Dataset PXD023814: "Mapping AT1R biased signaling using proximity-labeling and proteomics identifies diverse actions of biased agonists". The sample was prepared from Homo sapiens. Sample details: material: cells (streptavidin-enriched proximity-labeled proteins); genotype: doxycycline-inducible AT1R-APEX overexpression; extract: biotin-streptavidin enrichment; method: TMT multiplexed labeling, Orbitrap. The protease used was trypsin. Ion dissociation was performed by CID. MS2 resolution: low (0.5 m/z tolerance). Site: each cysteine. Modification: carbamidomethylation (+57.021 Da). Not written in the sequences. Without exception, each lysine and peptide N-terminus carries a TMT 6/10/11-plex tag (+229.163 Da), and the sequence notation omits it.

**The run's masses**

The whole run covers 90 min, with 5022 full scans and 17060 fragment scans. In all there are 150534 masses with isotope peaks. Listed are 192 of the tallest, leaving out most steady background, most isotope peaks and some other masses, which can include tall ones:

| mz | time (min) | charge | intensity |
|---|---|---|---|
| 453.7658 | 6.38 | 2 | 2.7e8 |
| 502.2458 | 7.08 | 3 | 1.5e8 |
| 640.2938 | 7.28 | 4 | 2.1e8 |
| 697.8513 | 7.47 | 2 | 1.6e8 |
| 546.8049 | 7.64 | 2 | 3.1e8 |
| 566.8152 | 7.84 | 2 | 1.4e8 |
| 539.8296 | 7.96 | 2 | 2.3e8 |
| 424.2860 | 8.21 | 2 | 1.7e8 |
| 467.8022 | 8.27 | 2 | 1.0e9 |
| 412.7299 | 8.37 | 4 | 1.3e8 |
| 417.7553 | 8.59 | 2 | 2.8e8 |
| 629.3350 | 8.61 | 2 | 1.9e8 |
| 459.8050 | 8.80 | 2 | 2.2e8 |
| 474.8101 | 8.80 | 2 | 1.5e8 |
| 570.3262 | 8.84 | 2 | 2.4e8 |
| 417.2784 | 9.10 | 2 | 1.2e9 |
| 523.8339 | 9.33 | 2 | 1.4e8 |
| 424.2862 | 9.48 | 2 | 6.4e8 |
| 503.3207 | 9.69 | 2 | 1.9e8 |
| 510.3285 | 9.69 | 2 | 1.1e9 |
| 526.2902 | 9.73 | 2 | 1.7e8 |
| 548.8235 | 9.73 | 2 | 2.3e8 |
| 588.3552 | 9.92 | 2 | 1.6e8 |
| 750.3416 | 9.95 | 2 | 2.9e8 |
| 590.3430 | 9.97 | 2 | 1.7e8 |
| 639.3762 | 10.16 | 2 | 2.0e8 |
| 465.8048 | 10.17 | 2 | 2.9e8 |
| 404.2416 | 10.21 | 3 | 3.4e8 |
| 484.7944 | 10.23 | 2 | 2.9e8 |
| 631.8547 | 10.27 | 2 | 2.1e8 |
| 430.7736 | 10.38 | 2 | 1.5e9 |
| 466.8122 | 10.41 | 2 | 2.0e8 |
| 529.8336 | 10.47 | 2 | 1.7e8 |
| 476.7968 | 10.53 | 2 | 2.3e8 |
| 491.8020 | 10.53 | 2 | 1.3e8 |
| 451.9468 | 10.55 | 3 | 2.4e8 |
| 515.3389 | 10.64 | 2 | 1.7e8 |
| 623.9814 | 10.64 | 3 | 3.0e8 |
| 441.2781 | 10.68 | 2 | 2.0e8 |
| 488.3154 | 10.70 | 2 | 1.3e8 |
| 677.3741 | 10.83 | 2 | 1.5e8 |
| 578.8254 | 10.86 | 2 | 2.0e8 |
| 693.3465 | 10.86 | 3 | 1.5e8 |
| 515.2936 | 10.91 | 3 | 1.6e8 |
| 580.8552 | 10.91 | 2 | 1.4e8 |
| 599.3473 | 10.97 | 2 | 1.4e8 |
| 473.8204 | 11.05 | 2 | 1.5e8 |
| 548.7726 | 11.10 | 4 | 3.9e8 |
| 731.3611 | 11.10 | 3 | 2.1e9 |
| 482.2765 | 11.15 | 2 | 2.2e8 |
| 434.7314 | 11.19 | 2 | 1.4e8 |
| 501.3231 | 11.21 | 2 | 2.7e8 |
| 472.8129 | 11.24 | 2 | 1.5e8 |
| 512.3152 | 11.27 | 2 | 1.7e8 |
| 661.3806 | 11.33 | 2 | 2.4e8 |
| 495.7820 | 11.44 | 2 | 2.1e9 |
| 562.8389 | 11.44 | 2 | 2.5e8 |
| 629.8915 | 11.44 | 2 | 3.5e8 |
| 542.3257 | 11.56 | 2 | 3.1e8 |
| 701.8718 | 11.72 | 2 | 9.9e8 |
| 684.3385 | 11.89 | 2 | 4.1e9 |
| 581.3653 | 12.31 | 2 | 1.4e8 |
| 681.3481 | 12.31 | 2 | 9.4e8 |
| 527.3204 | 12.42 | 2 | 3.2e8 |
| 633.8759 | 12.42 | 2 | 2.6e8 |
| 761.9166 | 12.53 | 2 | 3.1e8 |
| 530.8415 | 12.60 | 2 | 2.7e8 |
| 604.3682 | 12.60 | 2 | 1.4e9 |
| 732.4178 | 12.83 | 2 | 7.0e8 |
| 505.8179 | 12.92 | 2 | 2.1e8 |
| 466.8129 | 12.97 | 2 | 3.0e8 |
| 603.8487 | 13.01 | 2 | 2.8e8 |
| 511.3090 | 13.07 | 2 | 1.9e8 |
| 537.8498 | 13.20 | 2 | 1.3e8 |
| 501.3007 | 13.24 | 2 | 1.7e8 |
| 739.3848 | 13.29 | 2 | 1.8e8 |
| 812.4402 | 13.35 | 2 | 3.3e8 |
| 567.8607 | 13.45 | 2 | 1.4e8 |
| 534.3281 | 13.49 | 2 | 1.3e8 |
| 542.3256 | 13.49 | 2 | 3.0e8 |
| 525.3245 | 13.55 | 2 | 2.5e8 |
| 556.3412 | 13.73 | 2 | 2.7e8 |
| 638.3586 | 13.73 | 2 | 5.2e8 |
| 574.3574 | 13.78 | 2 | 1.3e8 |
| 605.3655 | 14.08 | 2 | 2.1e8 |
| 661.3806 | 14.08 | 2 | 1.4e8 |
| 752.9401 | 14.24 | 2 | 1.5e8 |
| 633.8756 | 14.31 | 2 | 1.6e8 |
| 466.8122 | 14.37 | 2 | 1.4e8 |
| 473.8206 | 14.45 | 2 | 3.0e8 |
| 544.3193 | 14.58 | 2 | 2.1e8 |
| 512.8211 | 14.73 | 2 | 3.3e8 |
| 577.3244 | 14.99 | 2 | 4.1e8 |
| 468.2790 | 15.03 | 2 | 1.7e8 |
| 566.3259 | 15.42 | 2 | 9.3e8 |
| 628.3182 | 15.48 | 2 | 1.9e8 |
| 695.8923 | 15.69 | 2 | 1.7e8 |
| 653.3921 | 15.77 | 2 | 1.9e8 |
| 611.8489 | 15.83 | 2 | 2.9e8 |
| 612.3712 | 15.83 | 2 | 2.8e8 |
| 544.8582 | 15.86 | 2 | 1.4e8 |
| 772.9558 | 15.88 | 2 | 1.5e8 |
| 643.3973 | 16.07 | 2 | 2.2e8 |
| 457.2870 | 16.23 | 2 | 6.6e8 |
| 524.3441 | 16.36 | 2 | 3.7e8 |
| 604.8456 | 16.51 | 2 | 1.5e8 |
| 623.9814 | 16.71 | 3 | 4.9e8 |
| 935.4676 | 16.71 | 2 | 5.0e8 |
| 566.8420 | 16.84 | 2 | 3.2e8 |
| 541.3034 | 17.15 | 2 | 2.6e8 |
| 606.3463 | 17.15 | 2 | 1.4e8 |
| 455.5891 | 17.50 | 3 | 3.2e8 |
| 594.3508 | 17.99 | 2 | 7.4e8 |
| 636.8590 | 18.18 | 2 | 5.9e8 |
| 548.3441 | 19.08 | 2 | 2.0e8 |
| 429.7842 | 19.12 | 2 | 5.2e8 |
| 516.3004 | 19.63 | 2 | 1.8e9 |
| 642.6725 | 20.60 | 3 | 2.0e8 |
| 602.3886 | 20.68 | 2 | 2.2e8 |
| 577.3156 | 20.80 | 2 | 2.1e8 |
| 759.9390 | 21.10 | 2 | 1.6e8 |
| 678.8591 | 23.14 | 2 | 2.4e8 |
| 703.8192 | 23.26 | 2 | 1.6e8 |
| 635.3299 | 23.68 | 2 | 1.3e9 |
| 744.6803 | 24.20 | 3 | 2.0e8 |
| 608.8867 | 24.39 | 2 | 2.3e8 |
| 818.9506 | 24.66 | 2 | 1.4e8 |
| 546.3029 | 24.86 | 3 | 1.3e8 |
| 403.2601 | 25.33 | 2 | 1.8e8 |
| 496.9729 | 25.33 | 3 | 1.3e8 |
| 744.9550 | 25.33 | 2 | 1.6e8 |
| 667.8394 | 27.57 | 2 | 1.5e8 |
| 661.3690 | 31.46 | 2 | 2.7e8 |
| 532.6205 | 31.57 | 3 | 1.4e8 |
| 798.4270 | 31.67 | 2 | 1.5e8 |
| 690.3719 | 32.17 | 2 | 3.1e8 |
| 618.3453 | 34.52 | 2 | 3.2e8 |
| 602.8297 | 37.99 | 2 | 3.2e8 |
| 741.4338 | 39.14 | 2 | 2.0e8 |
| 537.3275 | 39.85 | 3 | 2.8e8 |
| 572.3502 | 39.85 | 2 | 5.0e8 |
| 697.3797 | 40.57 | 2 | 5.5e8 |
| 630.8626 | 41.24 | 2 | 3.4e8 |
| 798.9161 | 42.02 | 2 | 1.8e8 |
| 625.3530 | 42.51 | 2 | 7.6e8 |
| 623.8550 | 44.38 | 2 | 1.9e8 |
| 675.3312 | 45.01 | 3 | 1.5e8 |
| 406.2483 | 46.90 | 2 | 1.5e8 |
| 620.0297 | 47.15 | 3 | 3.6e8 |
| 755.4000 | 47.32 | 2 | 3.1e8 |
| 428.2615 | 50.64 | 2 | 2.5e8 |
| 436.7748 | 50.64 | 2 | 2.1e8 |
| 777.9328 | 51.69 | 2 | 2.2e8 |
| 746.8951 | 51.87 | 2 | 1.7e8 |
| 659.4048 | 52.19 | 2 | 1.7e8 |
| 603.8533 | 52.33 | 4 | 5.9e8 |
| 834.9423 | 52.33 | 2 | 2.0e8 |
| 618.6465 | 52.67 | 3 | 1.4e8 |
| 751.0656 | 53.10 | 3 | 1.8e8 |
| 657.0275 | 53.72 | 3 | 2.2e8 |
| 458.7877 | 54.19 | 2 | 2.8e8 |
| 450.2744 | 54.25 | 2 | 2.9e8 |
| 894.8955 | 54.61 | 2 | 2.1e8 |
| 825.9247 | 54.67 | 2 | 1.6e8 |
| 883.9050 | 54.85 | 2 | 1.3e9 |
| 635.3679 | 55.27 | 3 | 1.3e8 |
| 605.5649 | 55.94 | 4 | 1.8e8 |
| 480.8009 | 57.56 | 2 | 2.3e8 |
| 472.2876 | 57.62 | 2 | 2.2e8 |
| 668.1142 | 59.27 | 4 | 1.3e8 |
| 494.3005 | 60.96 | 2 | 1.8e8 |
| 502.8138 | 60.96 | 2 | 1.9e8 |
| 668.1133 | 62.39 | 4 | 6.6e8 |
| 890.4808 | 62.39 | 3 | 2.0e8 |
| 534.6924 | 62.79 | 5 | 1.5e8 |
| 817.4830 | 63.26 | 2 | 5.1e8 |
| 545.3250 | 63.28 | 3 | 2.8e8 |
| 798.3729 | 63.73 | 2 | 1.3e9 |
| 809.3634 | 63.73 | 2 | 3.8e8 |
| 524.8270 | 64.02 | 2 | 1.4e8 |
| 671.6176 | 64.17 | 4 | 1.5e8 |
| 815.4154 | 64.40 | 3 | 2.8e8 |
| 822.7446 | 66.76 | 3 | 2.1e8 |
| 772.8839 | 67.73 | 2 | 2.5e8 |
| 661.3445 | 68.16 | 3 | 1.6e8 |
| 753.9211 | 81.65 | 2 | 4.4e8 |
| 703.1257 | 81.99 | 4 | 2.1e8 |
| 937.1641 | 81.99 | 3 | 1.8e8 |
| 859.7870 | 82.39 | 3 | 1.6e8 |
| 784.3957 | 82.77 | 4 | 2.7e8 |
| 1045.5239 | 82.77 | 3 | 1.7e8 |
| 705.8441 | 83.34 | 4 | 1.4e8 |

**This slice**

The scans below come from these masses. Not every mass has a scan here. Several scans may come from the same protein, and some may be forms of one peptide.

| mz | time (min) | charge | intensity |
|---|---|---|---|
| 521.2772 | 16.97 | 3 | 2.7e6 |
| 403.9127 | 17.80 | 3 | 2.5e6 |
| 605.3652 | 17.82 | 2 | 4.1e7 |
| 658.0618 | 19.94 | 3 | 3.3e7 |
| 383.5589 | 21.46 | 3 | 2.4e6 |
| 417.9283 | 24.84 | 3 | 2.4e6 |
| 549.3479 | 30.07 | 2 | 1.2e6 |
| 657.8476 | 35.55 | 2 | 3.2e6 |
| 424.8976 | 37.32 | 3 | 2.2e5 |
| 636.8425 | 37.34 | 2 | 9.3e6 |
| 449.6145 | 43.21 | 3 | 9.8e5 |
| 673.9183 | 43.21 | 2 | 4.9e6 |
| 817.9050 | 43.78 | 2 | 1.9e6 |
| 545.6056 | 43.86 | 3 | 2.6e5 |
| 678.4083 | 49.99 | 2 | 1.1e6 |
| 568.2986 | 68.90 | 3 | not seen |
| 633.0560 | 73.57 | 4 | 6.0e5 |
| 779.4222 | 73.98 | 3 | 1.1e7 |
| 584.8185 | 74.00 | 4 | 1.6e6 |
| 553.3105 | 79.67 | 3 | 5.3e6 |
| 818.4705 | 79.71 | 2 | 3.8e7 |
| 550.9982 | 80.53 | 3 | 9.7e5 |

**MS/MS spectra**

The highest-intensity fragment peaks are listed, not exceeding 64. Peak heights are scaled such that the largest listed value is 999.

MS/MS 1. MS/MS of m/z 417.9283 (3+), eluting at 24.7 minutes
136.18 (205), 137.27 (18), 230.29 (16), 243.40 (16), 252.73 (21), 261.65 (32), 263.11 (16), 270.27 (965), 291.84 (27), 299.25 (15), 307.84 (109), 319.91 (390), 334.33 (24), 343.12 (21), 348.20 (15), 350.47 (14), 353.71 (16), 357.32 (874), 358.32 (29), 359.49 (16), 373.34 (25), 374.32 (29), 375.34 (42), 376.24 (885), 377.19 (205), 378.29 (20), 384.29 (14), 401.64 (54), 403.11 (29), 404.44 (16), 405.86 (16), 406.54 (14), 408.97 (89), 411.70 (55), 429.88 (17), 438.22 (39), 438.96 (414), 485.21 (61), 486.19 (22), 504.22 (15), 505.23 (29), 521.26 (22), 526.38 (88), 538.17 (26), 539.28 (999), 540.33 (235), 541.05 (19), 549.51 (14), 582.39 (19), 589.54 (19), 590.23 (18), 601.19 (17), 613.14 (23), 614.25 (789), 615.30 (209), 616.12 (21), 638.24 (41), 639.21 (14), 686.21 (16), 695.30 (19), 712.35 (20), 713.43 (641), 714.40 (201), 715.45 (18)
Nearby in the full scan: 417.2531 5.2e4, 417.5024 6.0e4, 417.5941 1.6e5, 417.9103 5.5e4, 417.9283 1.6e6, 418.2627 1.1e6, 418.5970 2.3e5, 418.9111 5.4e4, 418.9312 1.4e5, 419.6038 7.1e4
Identified fragments: 376.24 [y1+ +K]; 539.28 [y2+ +Y]; 270.27 [y2++]; 638.24 [y3+ +V]; 319.91 [y3++]; 343.12 [b1+ +L]; 485.21 [b3+ +AA]; 614.25 [b4+ +E]; 307.84 [b4++]; 713.43 [b5+ +V]; 357.32 [b5++]; 438.96 [b6++ +Y]; 521.26 [y2-H2O+]; 136.18 [immonium Y]; 377.19 [y1+ isotope]; 486.19 [b3+ isotope]; 540.33 [y2+ isotope]; 615.30 [b4+ isotope]; 639.21 [y3+ isotope]; 714.40 [b5+ isotope]
Candidates, best first:
  LAAEVYK: 75%

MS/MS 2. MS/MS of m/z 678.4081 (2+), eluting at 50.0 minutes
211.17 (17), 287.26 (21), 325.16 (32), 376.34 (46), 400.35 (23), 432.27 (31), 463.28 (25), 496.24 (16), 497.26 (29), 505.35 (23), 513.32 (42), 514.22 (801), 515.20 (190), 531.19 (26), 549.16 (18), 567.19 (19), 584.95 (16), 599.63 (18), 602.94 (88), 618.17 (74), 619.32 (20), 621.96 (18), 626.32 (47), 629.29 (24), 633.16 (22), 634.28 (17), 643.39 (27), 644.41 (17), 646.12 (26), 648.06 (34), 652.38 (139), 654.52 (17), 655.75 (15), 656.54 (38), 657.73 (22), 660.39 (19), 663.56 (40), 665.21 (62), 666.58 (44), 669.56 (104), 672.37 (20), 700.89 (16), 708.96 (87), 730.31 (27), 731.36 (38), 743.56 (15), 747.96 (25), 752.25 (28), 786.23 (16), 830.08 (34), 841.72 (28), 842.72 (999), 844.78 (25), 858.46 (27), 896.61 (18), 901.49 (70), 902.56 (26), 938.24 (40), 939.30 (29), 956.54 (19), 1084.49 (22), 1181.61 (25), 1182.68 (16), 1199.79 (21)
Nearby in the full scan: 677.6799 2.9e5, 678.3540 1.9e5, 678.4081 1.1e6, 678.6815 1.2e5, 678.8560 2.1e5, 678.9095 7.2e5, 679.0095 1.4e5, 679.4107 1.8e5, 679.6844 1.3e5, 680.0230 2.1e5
Identified fragments: 514.22 [y4+]; 629.29 [y5+ +D]; 730.31 [y6+ +T]; 513.32 [b3+ +GLL]; 626.32 [b4+ +L]; 842.72 [b6+ +TD]; 1181.61 [b9+ +PIE]; 497.26 [y4-NH3+]; 669.56 [precursor-H2O++]; 515.20 [y4+ isotope]; 1182.68 [b9+ isotope]
Candidates, best first:
  GLLLTDPIER: 99%

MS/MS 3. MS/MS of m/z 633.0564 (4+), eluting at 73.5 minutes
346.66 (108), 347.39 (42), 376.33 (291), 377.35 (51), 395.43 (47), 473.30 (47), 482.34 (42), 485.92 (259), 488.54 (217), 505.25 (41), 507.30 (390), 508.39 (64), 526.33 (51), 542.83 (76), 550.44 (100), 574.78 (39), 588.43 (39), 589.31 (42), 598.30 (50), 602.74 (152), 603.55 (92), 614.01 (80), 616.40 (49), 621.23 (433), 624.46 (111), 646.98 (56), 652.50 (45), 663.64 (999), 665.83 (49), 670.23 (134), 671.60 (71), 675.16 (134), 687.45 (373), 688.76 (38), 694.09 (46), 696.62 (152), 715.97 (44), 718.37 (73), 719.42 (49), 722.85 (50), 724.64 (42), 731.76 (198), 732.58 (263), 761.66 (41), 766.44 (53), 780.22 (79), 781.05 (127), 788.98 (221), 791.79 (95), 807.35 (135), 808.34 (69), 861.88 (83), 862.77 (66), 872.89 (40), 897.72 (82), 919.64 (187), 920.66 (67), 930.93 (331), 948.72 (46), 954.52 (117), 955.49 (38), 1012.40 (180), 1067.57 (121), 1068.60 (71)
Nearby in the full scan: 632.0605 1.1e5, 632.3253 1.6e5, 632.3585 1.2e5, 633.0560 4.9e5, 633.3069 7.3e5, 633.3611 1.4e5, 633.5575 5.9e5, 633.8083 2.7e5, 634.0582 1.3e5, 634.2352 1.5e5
Identified fragments: none
Candidates, best first: unassigned

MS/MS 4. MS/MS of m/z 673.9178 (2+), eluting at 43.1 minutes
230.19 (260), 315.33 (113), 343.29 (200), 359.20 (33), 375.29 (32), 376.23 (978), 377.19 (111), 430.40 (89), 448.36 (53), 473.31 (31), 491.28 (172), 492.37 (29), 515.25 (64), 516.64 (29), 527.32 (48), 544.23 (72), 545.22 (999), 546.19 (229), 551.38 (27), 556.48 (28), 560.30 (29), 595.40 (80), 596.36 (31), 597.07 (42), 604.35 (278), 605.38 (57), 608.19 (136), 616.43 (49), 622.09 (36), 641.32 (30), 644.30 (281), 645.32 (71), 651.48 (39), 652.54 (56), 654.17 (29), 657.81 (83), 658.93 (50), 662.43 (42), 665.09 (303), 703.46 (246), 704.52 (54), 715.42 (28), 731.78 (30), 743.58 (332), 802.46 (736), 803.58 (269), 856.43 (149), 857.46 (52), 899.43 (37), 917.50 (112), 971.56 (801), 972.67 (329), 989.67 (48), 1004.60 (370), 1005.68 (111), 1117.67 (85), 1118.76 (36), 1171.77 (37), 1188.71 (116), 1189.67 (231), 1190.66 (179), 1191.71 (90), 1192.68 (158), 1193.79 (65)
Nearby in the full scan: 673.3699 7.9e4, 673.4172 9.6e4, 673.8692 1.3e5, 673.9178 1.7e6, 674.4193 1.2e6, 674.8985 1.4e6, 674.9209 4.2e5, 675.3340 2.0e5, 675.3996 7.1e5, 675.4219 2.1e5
Identified fragments: 376.23 [y1+ +K]; 491.28 [y2+ +D]; 604.35 [y3+ +L]; 703.46 [y4+ +V]; 802.46 [y5+ +V]; 917.50 [y6+ +D]; 1004.60 [y7+ +S]; 343.29 [b1+ +I]; 430.40 [b2+ +S]; 545.22 [b3+ +D]; 644.30 [b4+ +V]; 743.58 [b5+ +V]; 856.43 [b6+ +L]; 971.56 [b7+ +D]; 359.20 [y1-NH3+]; 473.31 [y2-H2O+]; 899.43 [y6-H2O+]; 527.32 [b3-H2O+]; 315.33 [a1+]; 616.43 [a4+]; 715.42 [a5+]; 665.09 [precursor-H2O++]; 377.19 [y1+ isotope]; 492.37 [y2+ isotope]; 546.19 [b3+ isotope]; 605.38 [y3+ isotope]; 645.32 [b4+ isotope]; 704.52 [y4+ isotope]; 803.58 [y5+ isotope]; 857.46 [b6+ isotope]; 972.67 [b7+ isotope]; 1005.68 [y7+ isotope]
Candidates, best first:
  ISDVVLDK: 99%

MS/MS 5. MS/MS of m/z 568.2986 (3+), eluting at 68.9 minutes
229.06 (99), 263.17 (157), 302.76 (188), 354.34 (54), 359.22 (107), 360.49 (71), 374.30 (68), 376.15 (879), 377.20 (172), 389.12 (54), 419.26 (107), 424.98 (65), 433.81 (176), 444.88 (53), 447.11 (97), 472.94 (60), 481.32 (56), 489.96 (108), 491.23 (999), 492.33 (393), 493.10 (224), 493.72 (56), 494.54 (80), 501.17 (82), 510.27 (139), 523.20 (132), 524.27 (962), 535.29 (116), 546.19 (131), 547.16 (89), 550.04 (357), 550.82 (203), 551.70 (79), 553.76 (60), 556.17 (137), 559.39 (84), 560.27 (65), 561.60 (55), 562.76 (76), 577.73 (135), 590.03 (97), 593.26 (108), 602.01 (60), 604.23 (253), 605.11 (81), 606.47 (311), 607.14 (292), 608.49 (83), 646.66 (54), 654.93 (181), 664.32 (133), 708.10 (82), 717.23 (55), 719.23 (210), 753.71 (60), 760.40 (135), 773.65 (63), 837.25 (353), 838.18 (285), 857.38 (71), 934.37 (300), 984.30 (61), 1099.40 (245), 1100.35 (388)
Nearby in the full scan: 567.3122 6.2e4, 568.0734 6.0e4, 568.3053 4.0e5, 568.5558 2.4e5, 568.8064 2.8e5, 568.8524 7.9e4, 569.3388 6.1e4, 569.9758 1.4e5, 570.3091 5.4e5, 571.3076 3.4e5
Identified fragments: 376.15 [y1+ +K]; 491.23 [y2+ +D]; 604.23 [y3+ +L]; 302.76 [y3++]; 719.23 [y4+ +D]; 433.81 [y5++ +F]; 837.25 [b5+]; 419.26 [b5++]; 984.30 [b6+ +F]; 1099.40 [b7+ +D]; 550.04 [b7++]; 606.47 [b8++ +L]; 664.32 [b9++ +D]; 359.22 [y1-NH3+]; 377.20 [y1+ isotope]; 492.33 [y2+ isotope]; 605.11 [y3+ isotope]
Candidates, best first:
  AFEMEFDLDK: 99%

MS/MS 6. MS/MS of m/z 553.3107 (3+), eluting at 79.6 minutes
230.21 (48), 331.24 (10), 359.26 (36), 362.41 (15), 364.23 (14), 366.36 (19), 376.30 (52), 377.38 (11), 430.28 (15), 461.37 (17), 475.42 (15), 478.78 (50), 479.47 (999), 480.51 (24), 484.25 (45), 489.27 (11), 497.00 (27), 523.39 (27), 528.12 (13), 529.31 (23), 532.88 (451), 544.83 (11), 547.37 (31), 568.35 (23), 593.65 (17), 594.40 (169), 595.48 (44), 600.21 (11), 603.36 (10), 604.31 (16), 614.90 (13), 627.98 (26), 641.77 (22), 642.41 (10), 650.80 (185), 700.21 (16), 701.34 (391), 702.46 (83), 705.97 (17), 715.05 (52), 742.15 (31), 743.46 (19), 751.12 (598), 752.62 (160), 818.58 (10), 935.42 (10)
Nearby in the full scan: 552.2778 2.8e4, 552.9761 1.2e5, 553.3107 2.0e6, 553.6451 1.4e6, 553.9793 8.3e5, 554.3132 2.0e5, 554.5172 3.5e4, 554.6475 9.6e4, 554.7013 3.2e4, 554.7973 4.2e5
Identified fragments: 376.30 [y1+ +K]; 523.39 [y2+ +F]; 594.40 [y3+ +A]; 479.47 [y6++ +LLD[+21.9819]]; 650.80 [y10++]; 359.26 [b1+ +E]; 529.31 [b3+ +AV]; 701.34 [b5+ +GD]; 532.88 [b8++ +LLD[+21.9819]]; 547.37 [precursor-H2O+++]; 377.38 [y1+ isotope]; 595.48 [y3+ isotope]; 702.46 [b5+ isotope]
Candidates, best first:
  EAVGDLLDAFK and a sodium ion in place of a proton (+21.982 Da), position not fixed by the fragments: 90%

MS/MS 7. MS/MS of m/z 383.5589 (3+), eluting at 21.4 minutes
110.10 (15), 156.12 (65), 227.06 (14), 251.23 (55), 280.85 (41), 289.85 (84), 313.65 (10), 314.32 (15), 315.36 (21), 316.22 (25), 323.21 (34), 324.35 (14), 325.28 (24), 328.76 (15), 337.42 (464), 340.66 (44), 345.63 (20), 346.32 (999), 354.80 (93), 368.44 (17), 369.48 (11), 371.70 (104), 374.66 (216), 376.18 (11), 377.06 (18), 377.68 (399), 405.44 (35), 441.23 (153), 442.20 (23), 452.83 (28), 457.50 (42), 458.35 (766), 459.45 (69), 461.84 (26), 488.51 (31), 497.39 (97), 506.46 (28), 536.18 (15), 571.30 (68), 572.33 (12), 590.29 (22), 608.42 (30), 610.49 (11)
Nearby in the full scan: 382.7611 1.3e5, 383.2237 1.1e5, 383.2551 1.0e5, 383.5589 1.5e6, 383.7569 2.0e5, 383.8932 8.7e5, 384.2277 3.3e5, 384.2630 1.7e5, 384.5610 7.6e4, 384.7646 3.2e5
Identified fragments: 156.12 [y1+ +H]; 441.23 [y4+ +TLA]; 289.85 [y5++ +H]; 346.32 [y6++ +I]; 458.35 [b2+ +LD]; 571.30 [b3+ +I]; 354.80 [b4++ +H]; 405.44 [b5++ +T]; 461.84 [b6++ +L]; 497.39 [b7++ +A]; 337.42 [y6-H2O++]; 315.36 [a1+]; 377.68 [precursor-H2O+++]; 442.20 [y4+ isotope]; 459.45 [b2+ isotope]; 572.33 [b3+ isotope]
Candidates, best first:
  LDIHTLAH: 99%

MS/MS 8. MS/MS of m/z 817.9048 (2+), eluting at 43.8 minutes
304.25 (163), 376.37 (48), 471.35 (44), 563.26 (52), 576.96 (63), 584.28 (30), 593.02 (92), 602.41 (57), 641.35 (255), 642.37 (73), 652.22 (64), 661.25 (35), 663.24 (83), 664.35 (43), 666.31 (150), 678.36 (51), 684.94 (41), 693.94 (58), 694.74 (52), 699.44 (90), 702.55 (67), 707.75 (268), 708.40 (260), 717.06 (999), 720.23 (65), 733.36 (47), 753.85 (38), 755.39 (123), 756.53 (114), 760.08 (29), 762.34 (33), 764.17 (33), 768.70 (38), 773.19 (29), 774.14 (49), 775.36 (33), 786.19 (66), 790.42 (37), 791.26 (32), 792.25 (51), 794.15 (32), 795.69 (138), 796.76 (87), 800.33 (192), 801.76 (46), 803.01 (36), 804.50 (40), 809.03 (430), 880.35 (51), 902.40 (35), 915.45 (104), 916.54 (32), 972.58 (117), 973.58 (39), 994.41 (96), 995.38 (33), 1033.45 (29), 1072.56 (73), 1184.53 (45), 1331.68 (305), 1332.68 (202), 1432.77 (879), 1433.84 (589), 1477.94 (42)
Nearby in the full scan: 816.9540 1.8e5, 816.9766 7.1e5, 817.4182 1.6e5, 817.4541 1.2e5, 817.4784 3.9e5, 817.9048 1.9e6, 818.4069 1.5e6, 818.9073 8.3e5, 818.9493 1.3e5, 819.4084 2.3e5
Identified fragments: 304.25 [y3+ +TPS]; 663.24 [y6+ +PDF]; 720.23 [y7+ +G]; 880.35 [y8+ +C]; 994.41 [y9+ +N]; 471.35 [b2+ +LQ]; 641.35 [b4+ +GI]; 755.39 [b5+ +N]; 915.45 [b6+ +C]; 972.58 [b7+ +G]; 1184.53 [b9+ +PD]; 1331.68 [b10+ +F]; 1432.77 [b11+ +T]; 809.03 [precursor-H2O++]; 642.37 [b4+ isotope]; 664.35 [y6+ isotope]; 916.54 [b6+ isotope]; 973.58 [b7+ isotope]; 995.38 [y9+ isotope]; 1332.68 [b10+ isotope]; 1433.84 [b11+ isotope]
Candidates, best first:
  LQGINCGPDFTPS: 99%

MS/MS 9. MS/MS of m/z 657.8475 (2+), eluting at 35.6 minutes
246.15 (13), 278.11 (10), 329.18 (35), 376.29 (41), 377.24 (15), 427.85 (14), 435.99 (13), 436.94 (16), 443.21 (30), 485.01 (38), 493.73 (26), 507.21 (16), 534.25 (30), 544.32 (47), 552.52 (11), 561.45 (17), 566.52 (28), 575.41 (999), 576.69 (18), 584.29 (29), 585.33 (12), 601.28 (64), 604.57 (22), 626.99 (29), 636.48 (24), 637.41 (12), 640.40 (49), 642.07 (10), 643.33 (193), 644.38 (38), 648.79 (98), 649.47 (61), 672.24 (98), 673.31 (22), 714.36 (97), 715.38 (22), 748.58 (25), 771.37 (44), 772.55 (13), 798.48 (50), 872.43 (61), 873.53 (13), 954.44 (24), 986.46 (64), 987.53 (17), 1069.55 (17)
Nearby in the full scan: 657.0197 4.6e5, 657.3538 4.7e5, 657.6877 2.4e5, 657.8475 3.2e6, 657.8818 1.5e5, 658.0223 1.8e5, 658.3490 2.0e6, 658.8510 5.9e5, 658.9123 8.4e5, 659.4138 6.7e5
Identified fragments: 329.18 [y2+ +YF]; 443.21 [y3+ +N]; 601.28 [y5+ +GT]; 672.24 [y6+ +A]; 643.33 [b4+]; 714.36 [b5+ +A]; 872.43 [b7+ +GT]; 986.46 [b8+ +N]; 584.29 [y5-NH3+]; 648.79 [precursor-H2O++]; 585.33 [y5-NH3+ isotope]; 644.38 [b4+ isotope]; 673.31 [y6+ isotope]; 715.38 [b5+ isotope]; 873.53 [b7+ isotope]; 987.53 [b8+ isotope]
Candidates, best first:
  SQVVAGTNYF: 99%

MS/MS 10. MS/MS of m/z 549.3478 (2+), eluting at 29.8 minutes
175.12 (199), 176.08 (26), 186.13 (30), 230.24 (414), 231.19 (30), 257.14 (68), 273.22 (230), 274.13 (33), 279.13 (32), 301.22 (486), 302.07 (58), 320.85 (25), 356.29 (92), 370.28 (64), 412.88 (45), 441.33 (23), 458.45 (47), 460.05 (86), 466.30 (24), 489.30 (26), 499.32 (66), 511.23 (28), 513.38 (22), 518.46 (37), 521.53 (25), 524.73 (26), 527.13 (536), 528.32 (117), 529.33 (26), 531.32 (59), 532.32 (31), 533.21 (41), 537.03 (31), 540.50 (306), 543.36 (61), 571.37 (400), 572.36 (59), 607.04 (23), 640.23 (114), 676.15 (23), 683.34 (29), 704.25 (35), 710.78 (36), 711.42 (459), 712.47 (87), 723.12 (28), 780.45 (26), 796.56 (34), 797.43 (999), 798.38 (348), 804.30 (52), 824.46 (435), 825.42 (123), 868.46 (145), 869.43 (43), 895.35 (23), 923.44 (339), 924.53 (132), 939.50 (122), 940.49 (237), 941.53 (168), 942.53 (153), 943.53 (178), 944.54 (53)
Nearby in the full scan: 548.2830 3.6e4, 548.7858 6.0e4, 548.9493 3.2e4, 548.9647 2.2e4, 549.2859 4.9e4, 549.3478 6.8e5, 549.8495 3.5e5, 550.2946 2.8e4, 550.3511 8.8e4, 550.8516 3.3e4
Identified fragments: 175.12 [y1+ +R]; 274.13 [y2+ +V]; 571.37 [y5+ +LAL]; 797.43 [y7+ +PE]; 301.22 [b1+ +A]; 527.13 [b3+ +PE]; 640.23 [b4+ +L]; 711.42 [b5+ +A]; 824.46 [b6+ +L]; 923.44 [b7+ +V]; 257.14 [y2-NH3+]; 441.33 [y4-NH3+]; 780.45 [y7-NH3+]; 273.22 [a1+]; 499.32 [a3+]; 540.50 [precursor-H2O++]; 528.32 [b3+ isotope]; 572.36 [y5+ isotope]; 712.47 [b5+ isotope]; 798.38 [y7+ isotope]; 825.42 [b6+ isotope]; 924.53 [b7+ isotope]
Candidates, best first:
  APELALVR: 99%

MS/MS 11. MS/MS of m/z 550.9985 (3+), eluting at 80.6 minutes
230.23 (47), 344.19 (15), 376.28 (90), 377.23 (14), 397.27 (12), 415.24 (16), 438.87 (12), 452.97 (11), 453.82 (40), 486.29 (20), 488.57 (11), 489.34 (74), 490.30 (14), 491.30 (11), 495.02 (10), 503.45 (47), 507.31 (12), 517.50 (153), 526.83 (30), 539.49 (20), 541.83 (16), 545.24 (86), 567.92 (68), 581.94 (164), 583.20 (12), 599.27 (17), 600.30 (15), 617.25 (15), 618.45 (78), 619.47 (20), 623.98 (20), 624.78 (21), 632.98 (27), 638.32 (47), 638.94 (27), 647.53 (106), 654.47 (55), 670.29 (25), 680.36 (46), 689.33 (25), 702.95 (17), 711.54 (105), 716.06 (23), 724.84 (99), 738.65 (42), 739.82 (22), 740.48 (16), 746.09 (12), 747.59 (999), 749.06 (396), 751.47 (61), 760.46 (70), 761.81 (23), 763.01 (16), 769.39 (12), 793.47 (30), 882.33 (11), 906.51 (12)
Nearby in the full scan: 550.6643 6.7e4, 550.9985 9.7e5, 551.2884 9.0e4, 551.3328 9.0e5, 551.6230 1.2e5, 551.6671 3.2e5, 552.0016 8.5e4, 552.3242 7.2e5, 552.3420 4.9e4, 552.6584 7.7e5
Identified fragments: 376.28 [y1+ +K]; 489.34 [y2+ +L]; 618.45 [y3+ +E]; 526.83 [y7++]; 654.47 [y10++ +AAI]; 486.29 [b3+ +NAA]; 670.29 [b5+ +IA]; 517.50 [b8++ +VLE[+21.9819]]; 581.94 [b9++ +E]; 638.32 [b10++ +L]; 545.24 [precursor-H2O+++]; 377.23 [y1+ isotope]; 490.30 [y2+ isotope]; 619.47 [y3+ isotope]
Candidates, best first:
  NAAIAVLEELK and a sodium ion in place of a proton (+21.982 Da), position not fixed by the fragments: 90%

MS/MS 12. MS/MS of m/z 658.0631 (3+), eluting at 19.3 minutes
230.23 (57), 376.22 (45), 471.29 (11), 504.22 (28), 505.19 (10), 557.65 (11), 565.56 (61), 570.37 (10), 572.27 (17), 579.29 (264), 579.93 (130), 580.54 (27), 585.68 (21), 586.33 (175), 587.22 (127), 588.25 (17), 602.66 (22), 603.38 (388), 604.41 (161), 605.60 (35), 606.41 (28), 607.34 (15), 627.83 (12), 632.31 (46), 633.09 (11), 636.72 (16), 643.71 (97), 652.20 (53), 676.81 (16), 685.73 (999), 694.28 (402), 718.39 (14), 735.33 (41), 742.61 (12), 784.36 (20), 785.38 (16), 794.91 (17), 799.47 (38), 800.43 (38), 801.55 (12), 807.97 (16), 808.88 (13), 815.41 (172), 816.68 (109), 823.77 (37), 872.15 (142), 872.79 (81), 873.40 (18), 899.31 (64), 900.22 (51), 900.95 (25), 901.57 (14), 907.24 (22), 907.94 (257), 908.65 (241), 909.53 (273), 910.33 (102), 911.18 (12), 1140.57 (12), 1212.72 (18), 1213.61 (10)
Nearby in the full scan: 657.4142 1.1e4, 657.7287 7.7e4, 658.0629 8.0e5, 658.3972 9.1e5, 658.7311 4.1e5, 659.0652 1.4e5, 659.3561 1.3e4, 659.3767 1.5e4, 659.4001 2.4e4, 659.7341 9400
Identified fragments: none
Candidates, best first: unidentified

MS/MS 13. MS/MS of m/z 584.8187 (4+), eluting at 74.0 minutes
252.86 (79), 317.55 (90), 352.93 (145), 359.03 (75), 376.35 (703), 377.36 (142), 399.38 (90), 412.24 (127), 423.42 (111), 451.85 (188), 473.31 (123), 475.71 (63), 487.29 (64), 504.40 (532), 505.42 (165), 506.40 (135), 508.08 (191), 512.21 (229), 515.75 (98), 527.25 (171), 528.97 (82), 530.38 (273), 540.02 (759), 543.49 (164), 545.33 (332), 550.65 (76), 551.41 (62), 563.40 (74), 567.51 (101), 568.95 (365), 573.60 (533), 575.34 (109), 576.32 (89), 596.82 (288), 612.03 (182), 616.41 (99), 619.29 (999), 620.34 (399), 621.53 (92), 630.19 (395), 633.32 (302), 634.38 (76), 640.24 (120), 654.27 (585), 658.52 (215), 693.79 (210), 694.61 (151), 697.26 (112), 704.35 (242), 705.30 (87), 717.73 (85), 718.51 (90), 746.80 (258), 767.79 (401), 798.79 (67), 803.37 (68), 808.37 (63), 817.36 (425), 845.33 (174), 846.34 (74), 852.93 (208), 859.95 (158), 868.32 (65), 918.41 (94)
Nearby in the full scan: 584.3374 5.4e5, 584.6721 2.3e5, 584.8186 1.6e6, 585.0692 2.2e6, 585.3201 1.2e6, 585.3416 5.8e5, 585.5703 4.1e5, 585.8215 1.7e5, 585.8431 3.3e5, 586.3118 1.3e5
Identified fragments: 376.35 [y1+ +K]; 504.40 [y2+ +Q]; 252.86 [y2++]; 633.32 [y3+ +E]; 704.35 [y4+ +A]; 803.37 [y5+ +V]; 475.71 [y6++ +F]; 540.02 [y8++ +GA]; 596.82 [y9++ +I]; 654.27 [y10++ +D]; 717.73 [y11++ +Q]; 746.80 [y12++ +G]; 859.95 [y14++ +PE]; 619.29 [b3+ +EFL]; 845.33 [b5+ +PE]; 573.60 [b8++ +GQD]; 630.19 [b9++ +I]; 658.52 [b10++ +G]; 693.79 [b11++ +A]; 767.79 [b12++ +F]; 817.36 [b13++ +V]; 487.29 [y2-NH3+]; 377.36 [y1+ isotope]; 505.42 [y2+ isotope]; 620.34 [b3+ isotope]; 634.38 [y3+ isotope]; 705.30 [y4+ isotope]; 846.34 [b5+ isotope]
Candidates, best first:
  EFLPEGQDIGAFVAEQK: 99%

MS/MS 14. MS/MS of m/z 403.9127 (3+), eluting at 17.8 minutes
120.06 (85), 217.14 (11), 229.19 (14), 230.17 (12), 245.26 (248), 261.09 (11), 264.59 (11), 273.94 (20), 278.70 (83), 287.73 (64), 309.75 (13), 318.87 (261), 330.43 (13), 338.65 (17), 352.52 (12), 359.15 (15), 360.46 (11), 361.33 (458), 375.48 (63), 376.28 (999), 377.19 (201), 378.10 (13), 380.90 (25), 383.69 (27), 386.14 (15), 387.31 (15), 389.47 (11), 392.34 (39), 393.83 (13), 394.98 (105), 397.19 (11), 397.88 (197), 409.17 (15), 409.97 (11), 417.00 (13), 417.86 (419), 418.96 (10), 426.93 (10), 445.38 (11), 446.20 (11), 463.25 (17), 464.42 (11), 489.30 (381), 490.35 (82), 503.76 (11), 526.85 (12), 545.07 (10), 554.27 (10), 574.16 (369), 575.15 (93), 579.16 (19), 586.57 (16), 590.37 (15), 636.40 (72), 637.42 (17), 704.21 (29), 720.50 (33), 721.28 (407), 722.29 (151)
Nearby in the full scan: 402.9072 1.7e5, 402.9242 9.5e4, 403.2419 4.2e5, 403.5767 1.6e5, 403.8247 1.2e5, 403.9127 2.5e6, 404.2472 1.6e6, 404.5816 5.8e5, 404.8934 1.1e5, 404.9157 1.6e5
Identified fragments: 376.28 [y1+ +K]; 489.30 [y2+ +I]; 245.26 [y2++]; 636.40 [y3+ +F]; 318.87 [y3++]; 383.69 [y4++ +E]; 574.16 [b4+]; 287.73 [b4++]; 721.28 [b5+ +F]; 361.33 [b5++]; 417.86 [b6++ +I]; 278.70 [b4-H2O++]; 397.88 [precursor-H2O+++]; 120.06 [immonium F]; 377.19 [y1+ isotope]; 490.35 [y2+ isotope]; 575.15 [b4+ isotope]; 637.42 [y3+ isotope]; 722.29 [b5+ isotope]
Candidates, best first:
  GTGEFIK: 90%

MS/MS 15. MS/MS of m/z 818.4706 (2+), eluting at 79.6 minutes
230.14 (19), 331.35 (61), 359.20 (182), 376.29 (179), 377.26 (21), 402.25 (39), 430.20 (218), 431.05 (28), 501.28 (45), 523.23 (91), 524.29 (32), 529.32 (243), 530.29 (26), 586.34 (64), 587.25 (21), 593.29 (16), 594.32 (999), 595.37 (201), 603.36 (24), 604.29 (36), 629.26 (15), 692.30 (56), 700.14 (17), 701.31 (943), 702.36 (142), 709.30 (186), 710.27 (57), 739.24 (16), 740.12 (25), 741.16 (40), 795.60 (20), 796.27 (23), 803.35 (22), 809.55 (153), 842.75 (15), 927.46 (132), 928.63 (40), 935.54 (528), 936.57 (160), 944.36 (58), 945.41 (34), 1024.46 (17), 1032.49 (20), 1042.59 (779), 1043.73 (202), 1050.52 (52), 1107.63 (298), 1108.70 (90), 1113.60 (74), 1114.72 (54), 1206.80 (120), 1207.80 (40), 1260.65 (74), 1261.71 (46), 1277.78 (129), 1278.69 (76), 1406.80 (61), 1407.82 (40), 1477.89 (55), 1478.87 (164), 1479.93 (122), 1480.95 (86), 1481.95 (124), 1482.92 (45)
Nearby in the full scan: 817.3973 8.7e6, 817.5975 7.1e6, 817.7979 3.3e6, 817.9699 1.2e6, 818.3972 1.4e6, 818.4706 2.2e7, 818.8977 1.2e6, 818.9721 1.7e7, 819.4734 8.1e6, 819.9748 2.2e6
Compared with scan 6, this peptide measures about 21.98 Da lighter. Shared peaks include scan 6's b1+, b3+, b5+, y1+, y2+ and y3+.
Identified fragments: 376.29 [y1+ +K]; 523.23 [y2+ +F]; 594.32 [y3+ +A]; 709.30 [y4+ +D]; 935.54 [y6+ +LL]; 1050.52 [y7+ +D]; 1107.63 [y8+ +G]; 1206.80 [y9+ +V]; 1277.78 [y10+ +A]; 359.20 [b1+ +E]; 430.20 [b2+ +A]; 529.32 [b3+ +V]; 586.34 [b4+ +G]; 701.31 [b5+ +D]; 927.46 [b7+ +LL]; 1042.59 [b8+ +D]; 1113.60 [b9+ +A]; 692.30 [y4-NH3+]; 1032.49 [y7-H2O+]; 1024.46 [b8-H2O+]; 402.25 [a2+]; 501.28 [a3+]; 809.55 [precursor-H2O++]; 377.26 [y1+ isotope]; 431.05 [b2+ isotope]; 524.29 [y2+ isotope]; 530.29 [b3+ isotope]; 587.25 [b4+ isotope]; 595.37 [y3+ isotope]; 702.36 [b5+ isotope]; 710.27 [y4+ isotope]; 928.63 [b7+ isotope]; 936.57 [y6+ isotope]; 1043.73 [b8+ isotope]; 1108.70 [y8+ isotope]; 1114.72 [b9+ isotope]; 1207.80 [y9+ isotope]; 1278.69 [y10+ isotope]
Candidates, best first:
  EAVGDLLDAFK: 99%

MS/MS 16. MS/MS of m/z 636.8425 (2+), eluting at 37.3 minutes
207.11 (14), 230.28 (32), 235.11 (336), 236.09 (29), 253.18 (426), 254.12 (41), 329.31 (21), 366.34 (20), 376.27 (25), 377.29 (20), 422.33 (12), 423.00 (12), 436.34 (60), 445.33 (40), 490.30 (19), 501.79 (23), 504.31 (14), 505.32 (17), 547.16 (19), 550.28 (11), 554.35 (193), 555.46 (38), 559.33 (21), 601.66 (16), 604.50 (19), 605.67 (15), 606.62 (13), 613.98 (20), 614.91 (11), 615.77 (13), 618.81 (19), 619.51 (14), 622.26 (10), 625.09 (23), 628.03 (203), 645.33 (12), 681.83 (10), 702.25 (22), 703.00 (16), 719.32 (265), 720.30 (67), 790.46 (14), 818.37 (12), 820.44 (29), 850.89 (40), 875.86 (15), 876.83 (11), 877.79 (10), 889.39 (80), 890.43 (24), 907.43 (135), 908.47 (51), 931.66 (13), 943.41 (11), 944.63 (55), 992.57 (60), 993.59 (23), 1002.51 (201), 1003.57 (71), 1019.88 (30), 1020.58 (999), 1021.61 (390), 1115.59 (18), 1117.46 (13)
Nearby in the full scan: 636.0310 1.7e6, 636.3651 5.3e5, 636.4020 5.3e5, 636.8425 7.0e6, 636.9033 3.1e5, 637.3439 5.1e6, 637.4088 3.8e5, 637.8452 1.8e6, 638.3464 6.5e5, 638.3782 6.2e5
Identified fragments: 253.18 [y2+ +PH]; 554.35 [y5+ +TSL]; 719.32 [b4+]; 820.44 [b5+ +T]; 907.43 [b6+ +S]; 1020.58 [b7+ +L]; 235.11 [y2-H2O+]; 889.39 [b6-H2O+]; 1002.51 [b7-H2O+]; 992.57 [a7+]; 628.03 [precursor-H2O++]; 555.46 [y5+ isotope]; 720.30 [b4+ isotope]; 908.47 [b6+ isotope]; 1021.61 [b7+ isotope]
Candidates, best first:
  FLNDTSLPH: 99%

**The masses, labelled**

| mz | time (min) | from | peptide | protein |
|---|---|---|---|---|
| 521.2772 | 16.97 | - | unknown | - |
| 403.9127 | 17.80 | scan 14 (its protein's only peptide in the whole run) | GTGEFIK | CLCC1 (rests on one peptide) |
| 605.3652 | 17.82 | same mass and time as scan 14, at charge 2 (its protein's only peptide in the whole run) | GTGEFIK | CLCC1 (rests on one peptide) |
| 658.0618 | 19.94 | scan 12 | unknown | - |
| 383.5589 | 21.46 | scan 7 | LDIHTLAH | GAPVD1 |
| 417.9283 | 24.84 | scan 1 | LAAEVYK (uncertain) | AFDN, if the peptide is right |
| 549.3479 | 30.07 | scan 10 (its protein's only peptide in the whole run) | APELALVR | PLCD3 (rests on one peptide) |
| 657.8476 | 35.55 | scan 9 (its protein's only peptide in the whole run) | SQVVAGTNYF | CSTB (rests on one peptide) |
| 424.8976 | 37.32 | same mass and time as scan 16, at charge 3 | FLNDTSLPH | MYO1B |
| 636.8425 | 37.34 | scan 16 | FLNDTSLPH | MYO1B |
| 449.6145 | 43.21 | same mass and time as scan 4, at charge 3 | ISDVVLDK | EIF4G1 (or a close relative) |
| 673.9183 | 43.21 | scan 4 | ISDVVLDK | EIF4G1 (or a close relative) |
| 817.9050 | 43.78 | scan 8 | LQGINCGPDFTPS | EIF4G1 |
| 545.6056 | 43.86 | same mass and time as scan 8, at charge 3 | LQGINCGPDFTPS | EIF4G1 |
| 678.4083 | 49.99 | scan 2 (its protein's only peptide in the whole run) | GLLLTDPIER | GOLGA7 (rests on one peptide) |
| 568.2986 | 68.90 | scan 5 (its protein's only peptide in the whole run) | AFEMEFDLDK | CARMIL1 (rests on one peptide) |
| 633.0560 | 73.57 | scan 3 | unknown | - |
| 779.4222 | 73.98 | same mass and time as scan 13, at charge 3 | EFLPEGQDIGAFVAEQK | EIF4G1 |
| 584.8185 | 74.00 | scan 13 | EFLPEGQDIGAFVAEQK | EIF4G1 |
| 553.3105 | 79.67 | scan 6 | EAVGDLLDAFK with a sodium ion in place of a proton (+21.982 Da) (unlocalised) | EIF4G1 |
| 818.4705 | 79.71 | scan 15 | EAVGDLLDAFK | EIF4G1 |
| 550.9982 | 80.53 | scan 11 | NAAIAVLEELK + a sodium ion in place of a proton (+21.982 Da) (site open) | STAU1 |

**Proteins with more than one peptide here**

- Scans 4, 6, 8, 13 and 15: 4 peptides of Eukaryotic translation initiation factor 4 gamma 1 (EIF4G1, Q04637). These scans cover residues 525-535, 636-643, 657-669 and 1405-1421 of its 1599 residues. 1 of the peptides could also come from a close relative.